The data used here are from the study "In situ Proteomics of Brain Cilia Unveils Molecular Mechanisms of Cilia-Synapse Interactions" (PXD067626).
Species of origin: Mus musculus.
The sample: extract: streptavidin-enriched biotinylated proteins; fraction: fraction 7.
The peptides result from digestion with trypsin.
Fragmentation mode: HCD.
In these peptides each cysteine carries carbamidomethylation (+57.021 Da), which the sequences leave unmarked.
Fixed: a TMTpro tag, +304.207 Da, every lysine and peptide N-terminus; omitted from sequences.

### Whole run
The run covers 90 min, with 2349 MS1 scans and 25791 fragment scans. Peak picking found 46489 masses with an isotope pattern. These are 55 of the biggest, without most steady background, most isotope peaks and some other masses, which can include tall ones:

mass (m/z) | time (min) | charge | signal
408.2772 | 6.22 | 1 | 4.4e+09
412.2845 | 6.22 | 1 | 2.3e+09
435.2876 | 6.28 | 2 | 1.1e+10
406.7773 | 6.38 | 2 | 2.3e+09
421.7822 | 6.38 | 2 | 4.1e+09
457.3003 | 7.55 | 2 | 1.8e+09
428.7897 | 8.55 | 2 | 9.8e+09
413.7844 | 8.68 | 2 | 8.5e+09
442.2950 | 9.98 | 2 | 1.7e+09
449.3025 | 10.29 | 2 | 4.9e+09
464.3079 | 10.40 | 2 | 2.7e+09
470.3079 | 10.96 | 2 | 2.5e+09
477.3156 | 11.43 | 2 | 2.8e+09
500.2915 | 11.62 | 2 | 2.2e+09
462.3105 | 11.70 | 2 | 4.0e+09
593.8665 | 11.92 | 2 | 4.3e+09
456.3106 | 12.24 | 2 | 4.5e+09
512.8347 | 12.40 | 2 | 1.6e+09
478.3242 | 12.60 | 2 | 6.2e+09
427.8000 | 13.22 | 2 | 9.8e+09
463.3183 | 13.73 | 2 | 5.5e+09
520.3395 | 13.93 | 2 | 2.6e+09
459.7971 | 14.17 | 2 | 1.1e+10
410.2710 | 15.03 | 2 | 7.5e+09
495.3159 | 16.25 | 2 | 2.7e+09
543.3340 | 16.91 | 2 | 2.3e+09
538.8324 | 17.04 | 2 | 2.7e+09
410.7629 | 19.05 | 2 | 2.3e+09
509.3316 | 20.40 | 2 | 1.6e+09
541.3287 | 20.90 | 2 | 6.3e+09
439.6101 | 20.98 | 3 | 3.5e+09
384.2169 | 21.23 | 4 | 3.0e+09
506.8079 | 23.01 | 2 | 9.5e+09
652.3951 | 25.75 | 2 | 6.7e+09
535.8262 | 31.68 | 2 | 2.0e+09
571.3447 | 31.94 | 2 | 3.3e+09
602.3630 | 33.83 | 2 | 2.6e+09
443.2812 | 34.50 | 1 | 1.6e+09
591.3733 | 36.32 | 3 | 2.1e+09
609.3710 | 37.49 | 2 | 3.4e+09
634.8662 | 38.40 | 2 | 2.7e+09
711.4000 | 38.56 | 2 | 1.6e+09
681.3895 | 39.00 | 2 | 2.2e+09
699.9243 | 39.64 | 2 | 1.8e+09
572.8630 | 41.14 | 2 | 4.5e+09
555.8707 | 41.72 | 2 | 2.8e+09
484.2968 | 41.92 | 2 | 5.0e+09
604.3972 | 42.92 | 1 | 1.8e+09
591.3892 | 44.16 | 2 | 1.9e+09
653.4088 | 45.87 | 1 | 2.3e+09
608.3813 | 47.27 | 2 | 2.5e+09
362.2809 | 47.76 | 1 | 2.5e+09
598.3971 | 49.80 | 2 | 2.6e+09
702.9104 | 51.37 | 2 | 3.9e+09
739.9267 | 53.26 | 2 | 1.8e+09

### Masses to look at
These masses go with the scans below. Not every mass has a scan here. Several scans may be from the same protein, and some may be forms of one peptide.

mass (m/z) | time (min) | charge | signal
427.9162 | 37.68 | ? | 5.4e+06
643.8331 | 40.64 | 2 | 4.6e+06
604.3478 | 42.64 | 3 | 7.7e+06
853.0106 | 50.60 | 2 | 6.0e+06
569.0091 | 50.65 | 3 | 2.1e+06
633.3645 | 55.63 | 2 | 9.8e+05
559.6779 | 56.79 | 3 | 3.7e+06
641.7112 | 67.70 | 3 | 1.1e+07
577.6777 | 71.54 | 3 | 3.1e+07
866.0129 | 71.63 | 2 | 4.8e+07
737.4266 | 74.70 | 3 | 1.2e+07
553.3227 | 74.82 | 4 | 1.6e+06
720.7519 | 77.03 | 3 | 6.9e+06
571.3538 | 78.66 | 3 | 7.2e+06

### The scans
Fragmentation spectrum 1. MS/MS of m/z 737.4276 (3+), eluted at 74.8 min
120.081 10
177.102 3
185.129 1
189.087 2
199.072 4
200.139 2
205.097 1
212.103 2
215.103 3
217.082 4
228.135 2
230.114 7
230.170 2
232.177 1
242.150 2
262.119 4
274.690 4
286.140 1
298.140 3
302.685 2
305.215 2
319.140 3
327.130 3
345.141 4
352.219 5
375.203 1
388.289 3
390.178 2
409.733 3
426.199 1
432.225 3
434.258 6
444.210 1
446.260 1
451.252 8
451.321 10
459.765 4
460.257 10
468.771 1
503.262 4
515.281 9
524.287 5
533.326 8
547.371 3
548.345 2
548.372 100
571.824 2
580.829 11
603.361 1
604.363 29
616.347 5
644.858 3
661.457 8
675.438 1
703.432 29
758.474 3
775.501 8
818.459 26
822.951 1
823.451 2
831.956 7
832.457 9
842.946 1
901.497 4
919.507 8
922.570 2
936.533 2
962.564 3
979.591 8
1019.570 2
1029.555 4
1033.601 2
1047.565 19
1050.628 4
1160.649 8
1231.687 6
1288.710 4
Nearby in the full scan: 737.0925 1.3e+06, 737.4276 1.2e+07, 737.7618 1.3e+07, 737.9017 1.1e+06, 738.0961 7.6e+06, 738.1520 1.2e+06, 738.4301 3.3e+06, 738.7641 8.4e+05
Assignments: y(2) = 548.372 | b(3) = 604.363 | b(4) = 703.432 | b(5) = 818.459 | b(7) = 1047.565 | y(1) = 451.321 | imm F = 120.081 | b(8) = 1160.649 | y(6) = 979.591 | b(2) = 533.326 | y(4) = 775.501 | y(3) = 661.457 | b(6) = 919.507 | TQ internal = 230.114 | b(9) = 1231.687 | b(1) = 434.258 | FN internal = 262.119 | DT-H2O internal = 199.072 | b(7)-H2O = 1029.555 | DTQ internal = 345.141 | b(10) = 1288.710 | y(2)++ = 274.690 | y(7) = 1050.628 | DT internal = 217.082 | b(6)-H2O = 901.497 | GFNL internal = 432.225 | y(6)-NH3 = 962.564 | GFN internal = 319.140 | DTQ-H2O internal = 327.130 | GF-CO internal = 177.102 | VD internal = 215.103 | y(4)-NH3 = 758.474 | intact tag = 305.215 | y(5) = 922.570 | QL internal = 242.150 | y(7)-NH3 = 1033.601 | NL-CO internal = 200.139 | DT-CO internal = 189.087 | a(7) = 1019.570 | AGFN internal = 390.178 | NL internal = 228.135 | TQ-H2O internal = 212.103 | LA internal = 185.129 | FNL internal = 375.203 | GF internal = 205.097 | a(4) = 675.438 | VDTQ internal = 444.210 | AVD internal = 286.140
Best candidate: EVAVDTQLAGFNLPK, 99%

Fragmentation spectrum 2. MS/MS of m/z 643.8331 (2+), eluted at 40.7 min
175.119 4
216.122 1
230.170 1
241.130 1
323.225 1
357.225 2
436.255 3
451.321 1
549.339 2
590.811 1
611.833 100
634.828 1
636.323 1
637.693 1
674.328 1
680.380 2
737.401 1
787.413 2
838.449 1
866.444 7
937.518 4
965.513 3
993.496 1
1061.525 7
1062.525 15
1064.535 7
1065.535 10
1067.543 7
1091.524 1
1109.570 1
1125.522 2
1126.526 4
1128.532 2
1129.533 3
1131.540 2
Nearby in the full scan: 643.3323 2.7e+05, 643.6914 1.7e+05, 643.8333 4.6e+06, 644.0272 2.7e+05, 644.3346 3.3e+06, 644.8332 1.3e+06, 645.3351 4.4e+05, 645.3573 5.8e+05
Assignments: prec-CH4SO++ = 611.833 | b(5) = 866.444 | y(1) = 175.119 | a(6) = 937.518 | b(6) = 965.513 | b(1) = 436.255 | y(3)-CH4SO = 357.225 | y(7)-CH4SO = 787.413 | b(2) = 549.339 | b(3) = 680.380 | a(5) = 838.449 | b(4) = 737.401 | prec-H2O++ = 634.828 | y(6)-CH4SO = 674.328
Best candidate: MLMGEVM[+15.9949]R, 90%

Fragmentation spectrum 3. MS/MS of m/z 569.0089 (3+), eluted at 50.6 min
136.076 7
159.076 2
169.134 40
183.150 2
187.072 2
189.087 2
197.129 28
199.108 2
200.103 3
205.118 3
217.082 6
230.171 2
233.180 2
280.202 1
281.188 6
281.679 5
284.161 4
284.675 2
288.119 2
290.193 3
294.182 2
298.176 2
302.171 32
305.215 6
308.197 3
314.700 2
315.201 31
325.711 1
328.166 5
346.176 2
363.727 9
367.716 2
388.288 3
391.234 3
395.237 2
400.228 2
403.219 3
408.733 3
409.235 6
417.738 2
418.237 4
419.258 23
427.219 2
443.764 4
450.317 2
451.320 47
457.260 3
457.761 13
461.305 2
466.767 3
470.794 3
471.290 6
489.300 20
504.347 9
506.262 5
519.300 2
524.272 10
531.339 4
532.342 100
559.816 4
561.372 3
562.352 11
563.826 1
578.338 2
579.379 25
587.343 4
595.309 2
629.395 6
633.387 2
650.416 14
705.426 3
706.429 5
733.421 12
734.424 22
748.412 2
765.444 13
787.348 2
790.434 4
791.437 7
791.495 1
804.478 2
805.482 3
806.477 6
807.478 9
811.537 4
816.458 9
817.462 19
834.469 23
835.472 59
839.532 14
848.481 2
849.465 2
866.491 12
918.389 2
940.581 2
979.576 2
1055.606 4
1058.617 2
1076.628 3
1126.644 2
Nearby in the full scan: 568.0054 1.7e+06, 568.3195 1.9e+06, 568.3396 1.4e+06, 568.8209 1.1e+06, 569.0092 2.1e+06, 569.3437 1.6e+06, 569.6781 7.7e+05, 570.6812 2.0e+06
Assignments: b(2) = 532.342 | y(1) = 451.320 | y(2) = 579.379 | b(1) = 419.258 | y(3) = 650.416 | b(5) = 839.532 | y(4) = 765.444 | y(5) = 866.491 | y(2)-NH3 = 562.352 | PPLTD internal = 524.272 | a(2) = 504.347 | b(3) = 629.395 | intact tag = 305.215 | y(2)-NH3++ = 281.679 | b(7) = 1055.606 | y(8)++ = 587.343 | a(5) = 811.537 | y(7) = 1076.628 | LPP internal = 308.197 | y(2)++ = 290.193 | y(2)-H2O = 561.372 | y(7)-H2O = 1058.617 | TDA internal = 288.119 | y(6) = 979.576 | b(6) = 940.581 | b(8) = 1126.644 | y(8)-H2O++ = 578.338 | PLTD internal = 427.219 | y(3)-NH3 = 633.387 | PPLTDA internal = 595.309 | y(5)-NH3 = 849.465 | y(5)-H2O = 848.481 | y(4)-NH3 = 748.412 | y(3)++ = 325.711
Best candidate: NLPPLTDAQK, 99%

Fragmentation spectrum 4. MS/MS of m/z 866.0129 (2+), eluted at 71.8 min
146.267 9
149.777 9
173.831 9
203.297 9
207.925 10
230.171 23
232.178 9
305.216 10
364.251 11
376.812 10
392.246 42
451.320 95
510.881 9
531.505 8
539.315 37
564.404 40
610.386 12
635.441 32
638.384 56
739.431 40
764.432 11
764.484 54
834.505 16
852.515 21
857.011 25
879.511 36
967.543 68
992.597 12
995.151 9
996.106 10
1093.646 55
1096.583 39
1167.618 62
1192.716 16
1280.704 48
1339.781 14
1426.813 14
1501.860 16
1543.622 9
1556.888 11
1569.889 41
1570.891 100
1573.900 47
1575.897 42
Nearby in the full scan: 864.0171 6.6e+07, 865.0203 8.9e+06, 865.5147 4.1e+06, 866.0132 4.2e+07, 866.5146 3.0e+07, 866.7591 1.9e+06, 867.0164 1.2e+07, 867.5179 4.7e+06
Assignments: y(1) = 451.320 | b(6) = 967.543 | b(8) = 1167.618 | b(3) = 638.384 | y(7) = 1093.646 | y(4) = 764.484 | b(9) = 1280.704 | b(1) = 392.246 | y(2) = 564.404 | b(4) = 739.431 | b(7) = 1096.583 | b(2) = 539.315 | y(5) = 879.511 | y(3) = 635.441 | prec-H2O++ = 857.011 | b(5) = 852.515 | y(8) = 1192.716 | b(5)-H2O = 834.505 | y(9) = 1339.781 | a(3) = 610.386 | y(6) = 992.597 | a(1) = 364.251 | intact tag = 305.216
Best candidate: SFVTLDEAIK, 99%

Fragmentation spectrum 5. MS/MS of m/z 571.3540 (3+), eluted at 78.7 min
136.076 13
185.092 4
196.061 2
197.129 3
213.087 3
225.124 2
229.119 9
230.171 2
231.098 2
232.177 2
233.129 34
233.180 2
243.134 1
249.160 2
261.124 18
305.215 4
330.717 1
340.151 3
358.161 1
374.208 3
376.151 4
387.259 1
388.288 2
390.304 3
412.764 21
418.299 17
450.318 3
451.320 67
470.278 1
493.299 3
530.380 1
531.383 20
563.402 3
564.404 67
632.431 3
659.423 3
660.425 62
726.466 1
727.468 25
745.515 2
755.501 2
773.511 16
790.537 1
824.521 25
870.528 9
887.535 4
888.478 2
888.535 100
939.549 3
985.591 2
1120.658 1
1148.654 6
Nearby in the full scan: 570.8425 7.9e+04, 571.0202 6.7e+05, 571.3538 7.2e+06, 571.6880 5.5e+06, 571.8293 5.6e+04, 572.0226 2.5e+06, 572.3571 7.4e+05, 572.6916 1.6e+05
Assignments: b(5) = 888.535 | y(1) = 451.320 | y(2) = 564.404 | b(3) = 660.425 | PY-CO internal = 233.129 | y(4) = 824.521 | y(3) = 727.468 | y(4)++ = 412.764 | b(2) = 531.383 | PY internal = 261.124 | b(1) = 418.299 | b(4) = 773.511 | imm Y = 136.076 | b(5)-H2O = 870.528 | ID internal = 229.119 | b(7) = 1148.654 | DP-CO internal = 185.092 | DPY internal = 376.151 | intact tag = 305.215 | a(3) = 632.431 | PYL internal = 374.208 | DP internal = 213.087 | y(5) = 939.549 | EID-H2O internal = 340.151 | a(1) = 390.304 | b(4)-H2O = 755.501 | a(4) = 745.515 | b(6) = 985.591 | LE-H2O internal = 225.124 | a(7) = 1120.658 | EID internal = 358.161 | LE internal = 243.134 | y(5)++ = 470.278
Best candidate: LLEIDPYLK, 99%

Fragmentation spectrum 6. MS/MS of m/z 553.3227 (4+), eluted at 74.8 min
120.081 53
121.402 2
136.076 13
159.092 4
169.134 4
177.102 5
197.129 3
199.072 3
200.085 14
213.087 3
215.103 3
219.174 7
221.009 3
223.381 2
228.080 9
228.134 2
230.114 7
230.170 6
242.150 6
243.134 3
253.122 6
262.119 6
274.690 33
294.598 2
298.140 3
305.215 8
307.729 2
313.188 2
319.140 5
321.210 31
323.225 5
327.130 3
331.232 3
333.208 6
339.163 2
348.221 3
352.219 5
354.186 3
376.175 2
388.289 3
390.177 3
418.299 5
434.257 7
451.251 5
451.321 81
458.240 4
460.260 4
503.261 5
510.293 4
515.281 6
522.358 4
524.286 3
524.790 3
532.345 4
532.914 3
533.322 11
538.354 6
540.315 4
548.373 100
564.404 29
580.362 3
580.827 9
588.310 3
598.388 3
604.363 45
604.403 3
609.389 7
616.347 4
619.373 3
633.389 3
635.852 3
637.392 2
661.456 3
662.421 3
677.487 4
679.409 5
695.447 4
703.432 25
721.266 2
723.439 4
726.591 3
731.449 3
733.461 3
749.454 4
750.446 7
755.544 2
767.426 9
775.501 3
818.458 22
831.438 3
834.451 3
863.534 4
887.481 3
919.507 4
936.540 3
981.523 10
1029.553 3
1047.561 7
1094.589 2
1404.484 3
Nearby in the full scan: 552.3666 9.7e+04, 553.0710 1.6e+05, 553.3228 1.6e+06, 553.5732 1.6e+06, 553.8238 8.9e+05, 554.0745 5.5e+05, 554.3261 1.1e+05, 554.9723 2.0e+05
The same neutral mass as scan 1, at another charge and at about the same time. Shared peaks include scan 1's b(5), b(6), b(7), y(1), y(2), y(2)++, y(3) and y(4).
Assignments: y(2) = 548.373 | y(1) = 451.321 | imm F = 120.081 | b(3) = 604.363 | y(2)++ = 274.690 | b(4) = 703.432 | b(5) = 818.458 | b(2) = 533.322 | intact tag = 305.215 | TQ internal = 230.114 | b(1) = 434.257 | b(7) = 1047.561 | QL internal = 242.150 | FN internal = 262.119 | GFN internal = 319.140 | b(6) = 919.507 | AGFN internal = 390.177 | y(4) = 775.501 | b(7)-H2O = 1029.553 | y(3) = 661.456 | VD internal = 215.103 | y(3)++ = 331.232 | NL internal = 228.134 | QLA internal = 313.188
Best candidate: EVAVDTQLAGFNLPK, 99%

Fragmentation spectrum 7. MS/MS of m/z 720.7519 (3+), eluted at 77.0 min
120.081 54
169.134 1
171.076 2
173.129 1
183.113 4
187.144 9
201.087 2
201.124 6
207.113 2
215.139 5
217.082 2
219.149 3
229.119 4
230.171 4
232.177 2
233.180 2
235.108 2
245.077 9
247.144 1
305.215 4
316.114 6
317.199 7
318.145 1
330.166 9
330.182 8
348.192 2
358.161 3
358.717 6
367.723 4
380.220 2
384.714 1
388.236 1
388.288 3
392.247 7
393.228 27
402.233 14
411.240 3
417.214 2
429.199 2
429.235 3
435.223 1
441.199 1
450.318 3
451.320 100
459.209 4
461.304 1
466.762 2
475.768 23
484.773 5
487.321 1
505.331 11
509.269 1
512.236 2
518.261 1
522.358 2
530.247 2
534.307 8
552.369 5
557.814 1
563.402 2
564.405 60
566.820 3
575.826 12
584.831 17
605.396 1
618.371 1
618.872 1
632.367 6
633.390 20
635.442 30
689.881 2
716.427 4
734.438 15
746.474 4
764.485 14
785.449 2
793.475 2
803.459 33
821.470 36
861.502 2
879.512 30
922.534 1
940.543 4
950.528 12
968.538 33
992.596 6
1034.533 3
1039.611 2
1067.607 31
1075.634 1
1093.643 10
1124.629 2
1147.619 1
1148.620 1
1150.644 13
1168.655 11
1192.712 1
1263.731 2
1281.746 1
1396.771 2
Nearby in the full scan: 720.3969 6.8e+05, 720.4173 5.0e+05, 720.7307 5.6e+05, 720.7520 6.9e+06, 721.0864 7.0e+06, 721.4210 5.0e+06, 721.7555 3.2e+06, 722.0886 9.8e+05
Relative to scan 4, this peptide measures about 429.22 Da heavier. The peaks in common include that scan's y(1), y(2), y(3), y(4), y(5), y(6), y(7) and y(8). Moved by the same mass: scan 4's b(2) to 968.538 (b(6) here), b(3) to 1067.607 (b(7) here), b(4) to 1168.655 (b(8) here), b(5) to 1281.746 (b(9) here), b(6) to 1396.771 (b(10) here).
Assignments: y(1) = 451.320 | y(2) = 564.405 | imm F = 120.081 | b(5) = 821.470 | b(5)-H2O = 803.459 | b(6) = 968.538 | b(7) = 1067.607 | y(5) = 879.512 | y(3) = 635.442 | b(3) = 633.390 | b(4) = 734.438 | y(4) = 764.485 | b(8)-H2O = 1150.644 | b(6)-H2O = 950.528 | b(8) = 1168.655 | b(2) = 505.331 | y(7) = 1093.643 | DE internal = 245.077 | TLD internal = 330.166 | TL-CO internal = 187.144 | FVT-H2O internal = 330.182 | b(1) = 392.247 | y(6) = 992.596 | VT internal = 201.124 | DEA internal = 316.114 | TL internal = 215.139 | a(6) = 940.543 | intact tag = 305.215 | LD internal = 229.119 | y(4)-H2O = 746.474 | b(4)-H2O = 716.427 | VT-H2O internal = 183.113 | TLDE internal = 459.209 | FV-CO internal = 219.149 | VTLD internal = 429.235 | LDE internal = 358.161 | y(5)-H2O = 861.502 | FVT internal = 348.192 | SF-CO internal = 207.113 | LDEA internal = 429.199 | SF internal = 235.108 | a(5) = 793.475 | a(7) = 1039.611 | b(10) = 1396.771 | b(9)-H2O = 1263.731 | EA internal = 201.087 | DE-CO internal = 217.082 | VT-CO internal = 173.129 | b(2)-H2O = 487.321 | FV internal = 247.144 | y(7)-H2O = 1075.634 | a(3) = 605.396 | y(8) = 1192.712 | TSFV internal = 435.223 | b(9) = 1281.746
Best candidate: SLQTSFVTLDEAIK, 99%

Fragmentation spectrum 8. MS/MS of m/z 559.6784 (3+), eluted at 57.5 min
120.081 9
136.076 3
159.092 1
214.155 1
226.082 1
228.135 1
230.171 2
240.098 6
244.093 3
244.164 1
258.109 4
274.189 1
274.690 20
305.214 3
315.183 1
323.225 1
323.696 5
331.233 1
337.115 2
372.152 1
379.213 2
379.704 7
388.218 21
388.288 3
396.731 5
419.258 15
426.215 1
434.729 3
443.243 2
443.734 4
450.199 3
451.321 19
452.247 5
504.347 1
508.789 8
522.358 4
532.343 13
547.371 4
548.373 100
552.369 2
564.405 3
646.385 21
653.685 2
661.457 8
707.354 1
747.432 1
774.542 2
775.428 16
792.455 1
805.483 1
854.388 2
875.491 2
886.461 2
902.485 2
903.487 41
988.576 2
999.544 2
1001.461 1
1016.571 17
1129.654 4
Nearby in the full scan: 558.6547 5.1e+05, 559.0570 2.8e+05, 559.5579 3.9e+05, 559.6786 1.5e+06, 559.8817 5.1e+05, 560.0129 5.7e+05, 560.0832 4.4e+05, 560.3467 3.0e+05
Assignments: y(2) = 548.373 | b(5) = 903.487 | b(3) = 646.385 | y(2)++ = 274.690 | y(1) = 451.321 | b(6) = 1016.571 | b(4) = 775.428 | b(1) = 419.258 | b(2) = 532.343 | y(3) = 661.457 | EQ-H2O internal = 240.098 | b(7) = 1129.654 | EQ internal = 258.109 | NE internal = 244.093 | intact tag = 305.214 | a(5) = 875.491 | y(4) = 774.542 | b(5)-NH3 = 886.461 | a(6) = 988.576 | b(6)-NH3 = 999.544 | a(4) = 747.432 | NE-H2O internal = 226.082 | a(2) = 504.347 | y(3)++ = 331.233 | LN internal = 228.135 | NEQ internal = 372.152
Best candidate: NLNEQLLPK, 99%

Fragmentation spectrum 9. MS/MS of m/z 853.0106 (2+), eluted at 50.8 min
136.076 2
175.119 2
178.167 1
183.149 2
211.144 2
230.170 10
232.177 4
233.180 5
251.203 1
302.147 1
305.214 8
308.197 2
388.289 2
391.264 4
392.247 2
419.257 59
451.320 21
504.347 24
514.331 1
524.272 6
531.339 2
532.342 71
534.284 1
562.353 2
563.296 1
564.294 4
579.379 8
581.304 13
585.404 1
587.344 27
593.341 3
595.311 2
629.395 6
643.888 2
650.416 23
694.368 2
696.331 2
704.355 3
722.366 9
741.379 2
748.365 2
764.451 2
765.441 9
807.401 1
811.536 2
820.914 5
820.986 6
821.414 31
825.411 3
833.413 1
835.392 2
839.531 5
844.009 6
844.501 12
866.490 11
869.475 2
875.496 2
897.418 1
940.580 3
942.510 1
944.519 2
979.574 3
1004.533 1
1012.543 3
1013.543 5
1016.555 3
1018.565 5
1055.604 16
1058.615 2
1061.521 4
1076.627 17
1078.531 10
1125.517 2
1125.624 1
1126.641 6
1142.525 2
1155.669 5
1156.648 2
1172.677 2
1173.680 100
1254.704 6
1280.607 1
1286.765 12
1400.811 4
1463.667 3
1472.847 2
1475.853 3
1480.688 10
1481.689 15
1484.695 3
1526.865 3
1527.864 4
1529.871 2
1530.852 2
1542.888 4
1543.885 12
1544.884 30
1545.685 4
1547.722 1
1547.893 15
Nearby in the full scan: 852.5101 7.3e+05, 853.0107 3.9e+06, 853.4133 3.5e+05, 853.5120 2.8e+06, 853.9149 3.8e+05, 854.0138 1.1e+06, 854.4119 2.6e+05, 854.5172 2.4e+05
The same neutral mass as scan 3, in a different charge state and at about the same time. The peaks in common include scan 3's y(1), y(2), y(3), y(4), y(5), y(6), y(7) and y(8)++.
Assignments: y(8) = 1173.680 | b(2) = 532.342 | b(1) = 419.257 | y(8)++ = 587.344 | a(2) = 504.347 | y(3) = 650.416 | y(1) = 451.320 | y(7) = 1076.627 | b(7) = 1055.604 | prec-NH3++ = 844.501 | y(9) = 1286.765 | y(5) = 866.490 | y(4) = 765.441 | y(2) = 579.379 | intact tag = 305.214 | prec-H2O++ = 844.009 | b(3) = 629.395 | b(9) = 1254.704 | PPLTD internal = 524.272 | b(8) = 1126.641 | b(5) = 839.531 | y(8)-H2O = 1155.669 | a(1) = 391.264 | y(6) = 979.574 | b(6) = 940.580 | y(9)++ = 643.888 | LPP internal = 308.197 | y(8)-NH3 = 1156.648 | PPLTDA internal = 595.311 | LP-CO internal = 183.149 | y(7)-H2O = 1058.615 | y(2)-NH3 = 562.353 | a(5) = 811.536 | LP internal = 211.144 | b(2)-H2O = 514.331
Best candidate: NLPPLTDAQK, 99%

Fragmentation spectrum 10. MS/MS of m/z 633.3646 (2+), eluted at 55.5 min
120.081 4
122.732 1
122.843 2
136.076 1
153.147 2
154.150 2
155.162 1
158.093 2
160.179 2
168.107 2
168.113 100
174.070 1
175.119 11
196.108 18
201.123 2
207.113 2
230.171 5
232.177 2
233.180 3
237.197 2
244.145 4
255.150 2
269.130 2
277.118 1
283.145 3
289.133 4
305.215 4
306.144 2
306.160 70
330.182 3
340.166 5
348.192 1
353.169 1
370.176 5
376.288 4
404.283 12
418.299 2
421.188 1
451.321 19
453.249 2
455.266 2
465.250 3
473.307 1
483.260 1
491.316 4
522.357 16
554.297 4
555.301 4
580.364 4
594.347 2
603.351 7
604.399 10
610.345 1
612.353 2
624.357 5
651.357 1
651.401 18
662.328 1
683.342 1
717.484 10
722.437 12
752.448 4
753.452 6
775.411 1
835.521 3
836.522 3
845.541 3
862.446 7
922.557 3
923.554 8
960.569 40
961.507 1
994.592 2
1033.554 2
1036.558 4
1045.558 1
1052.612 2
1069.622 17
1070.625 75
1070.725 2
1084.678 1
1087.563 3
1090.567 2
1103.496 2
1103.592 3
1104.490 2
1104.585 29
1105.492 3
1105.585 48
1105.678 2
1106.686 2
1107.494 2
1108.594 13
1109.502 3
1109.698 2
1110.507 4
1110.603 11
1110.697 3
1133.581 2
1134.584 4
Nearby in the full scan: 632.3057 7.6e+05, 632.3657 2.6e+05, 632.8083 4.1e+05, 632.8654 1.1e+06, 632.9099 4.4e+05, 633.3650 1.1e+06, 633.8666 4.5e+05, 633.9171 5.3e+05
Assignments: y(2) = 306.160 | b(6) = 960.569 | b(1) = 404.283 | y(1) = 175.119 | b(3) = 604.399 | b(4) = 717.484 | y(7) = 862.446 | prec-H2O++ = 624.357 | intact tag = 305.215 | y(2)-NH3 = 289.133 | b(2) = 491.316 | a(1) = 376.288 | b(5) = 845.541 | y(1)-NH3 = 158.093 | y(5) = 662.328 | y(6) = 775.411 | b(2)-H2O = 473.307 | y(3) = 421.188
Best candidate: VSLIQDMR, 99%

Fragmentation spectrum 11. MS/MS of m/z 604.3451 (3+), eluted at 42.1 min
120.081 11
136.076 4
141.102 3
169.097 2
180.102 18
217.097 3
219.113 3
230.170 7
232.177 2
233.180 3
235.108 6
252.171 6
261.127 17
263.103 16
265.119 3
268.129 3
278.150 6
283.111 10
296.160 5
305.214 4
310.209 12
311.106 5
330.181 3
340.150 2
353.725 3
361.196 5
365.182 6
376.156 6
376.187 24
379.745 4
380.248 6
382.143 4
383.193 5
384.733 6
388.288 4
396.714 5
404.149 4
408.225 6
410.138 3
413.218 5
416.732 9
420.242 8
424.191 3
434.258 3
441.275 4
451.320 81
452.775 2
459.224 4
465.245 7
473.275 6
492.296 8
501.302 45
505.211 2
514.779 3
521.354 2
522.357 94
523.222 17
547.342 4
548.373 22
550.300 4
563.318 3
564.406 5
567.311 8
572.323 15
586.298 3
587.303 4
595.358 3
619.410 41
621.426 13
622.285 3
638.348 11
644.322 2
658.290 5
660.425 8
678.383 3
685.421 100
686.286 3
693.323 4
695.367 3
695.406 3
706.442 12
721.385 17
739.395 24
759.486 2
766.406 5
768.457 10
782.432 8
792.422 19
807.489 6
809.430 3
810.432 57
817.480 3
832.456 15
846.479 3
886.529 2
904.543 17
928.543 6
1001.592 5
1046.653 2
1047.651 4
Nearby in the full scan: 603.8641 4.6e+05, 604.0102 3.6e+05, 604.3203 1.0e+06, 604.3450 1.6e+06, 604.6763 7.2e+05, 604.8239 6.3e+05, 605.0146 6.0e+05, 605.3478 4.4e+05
Assignments: y(2) = 522.357 | y(1) = 451.320 | b(5) = 810.432 | y(7)++ = 501.302 | y(3) = 619.410 | b(4) = 739.395 | b(5)-H2O = 792.422 | b(4)-H2O = 721.385 | y(6) = 904.543 | y(4) = 706.442 | y(3)++ = 310.209 | b(3) = 638.348 | imm F = 120.081 | b(2) = 567.311 | b(1) = 420.242 | y(7)-H2O++ = 492.296 | a(5) = 782.432 | PPT-H2O internal = 278.150 | y(5) = 807.489 | PPT internal = 296.160 | PPTS internal = 383.193 | y(7) = 1001.592 | intact tag = 305.214 | y(4)++ = 353.725 | AP-CO internal = 141.102 | FA internal = 219.113 | y(6)-H2O = 886.529 | AP internal = 169.097 | y(6)++ = 452.775
Best candidate: DFATAPPTSPAK, 99%

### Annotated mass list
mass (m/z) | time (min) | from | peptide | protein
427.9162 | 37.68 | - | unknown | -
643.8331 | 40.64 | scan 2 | MLMGEVM[+15.9949]R | Atp6v1d
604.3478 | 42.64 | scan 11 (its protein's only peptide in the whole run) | DFATAPPTSPAK | Atg2b (rests on one peptide)
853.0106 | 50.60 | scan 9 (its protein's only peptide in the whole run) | NLPPLTDAQK | Cops7a (rests on one peptide)
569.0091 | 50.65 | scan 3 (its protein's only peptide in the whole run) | NLPPLTDAQK | Cops7a (rests on one peptide)
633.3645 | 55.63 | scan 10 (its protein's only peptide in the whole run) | VSLIQDMR | Dennd5b (rests on one peptide)
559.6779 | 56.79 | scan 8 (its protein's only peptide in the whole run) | NLNEQLLPK | Nckap1l (rests on one peptide)
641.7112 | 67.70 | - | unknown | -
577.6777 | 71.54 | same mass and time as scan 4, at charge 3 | SFVTLDEAIK | Atp6v1d
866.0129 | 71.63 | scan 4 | SFVTLDEAIK | Atp6v1d
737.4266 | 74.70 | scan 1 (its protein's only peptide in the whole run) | EVAVDTQLAGFNLPK | Cyp2j9 (rests on one peptide)
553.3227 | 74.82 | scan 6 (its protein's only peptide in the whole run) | EVAVDTQLAGFNLPK | Cyp2j9 (rests on one peptide)
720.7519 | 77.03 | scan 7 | SLQTSFVTLDEAIK | Atp6v1d
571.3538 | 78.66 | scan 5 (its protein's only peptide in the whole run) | LLEIDPYLK | Gbe1 (rests on one peptide)

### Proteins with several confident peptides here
- Scans 2, 4 and 7: 3 peptides of V-type proton ATPase subunit D (Atp6v1d, P57746). These scans cover residues 56-63 and 150-163 of its 247 residues.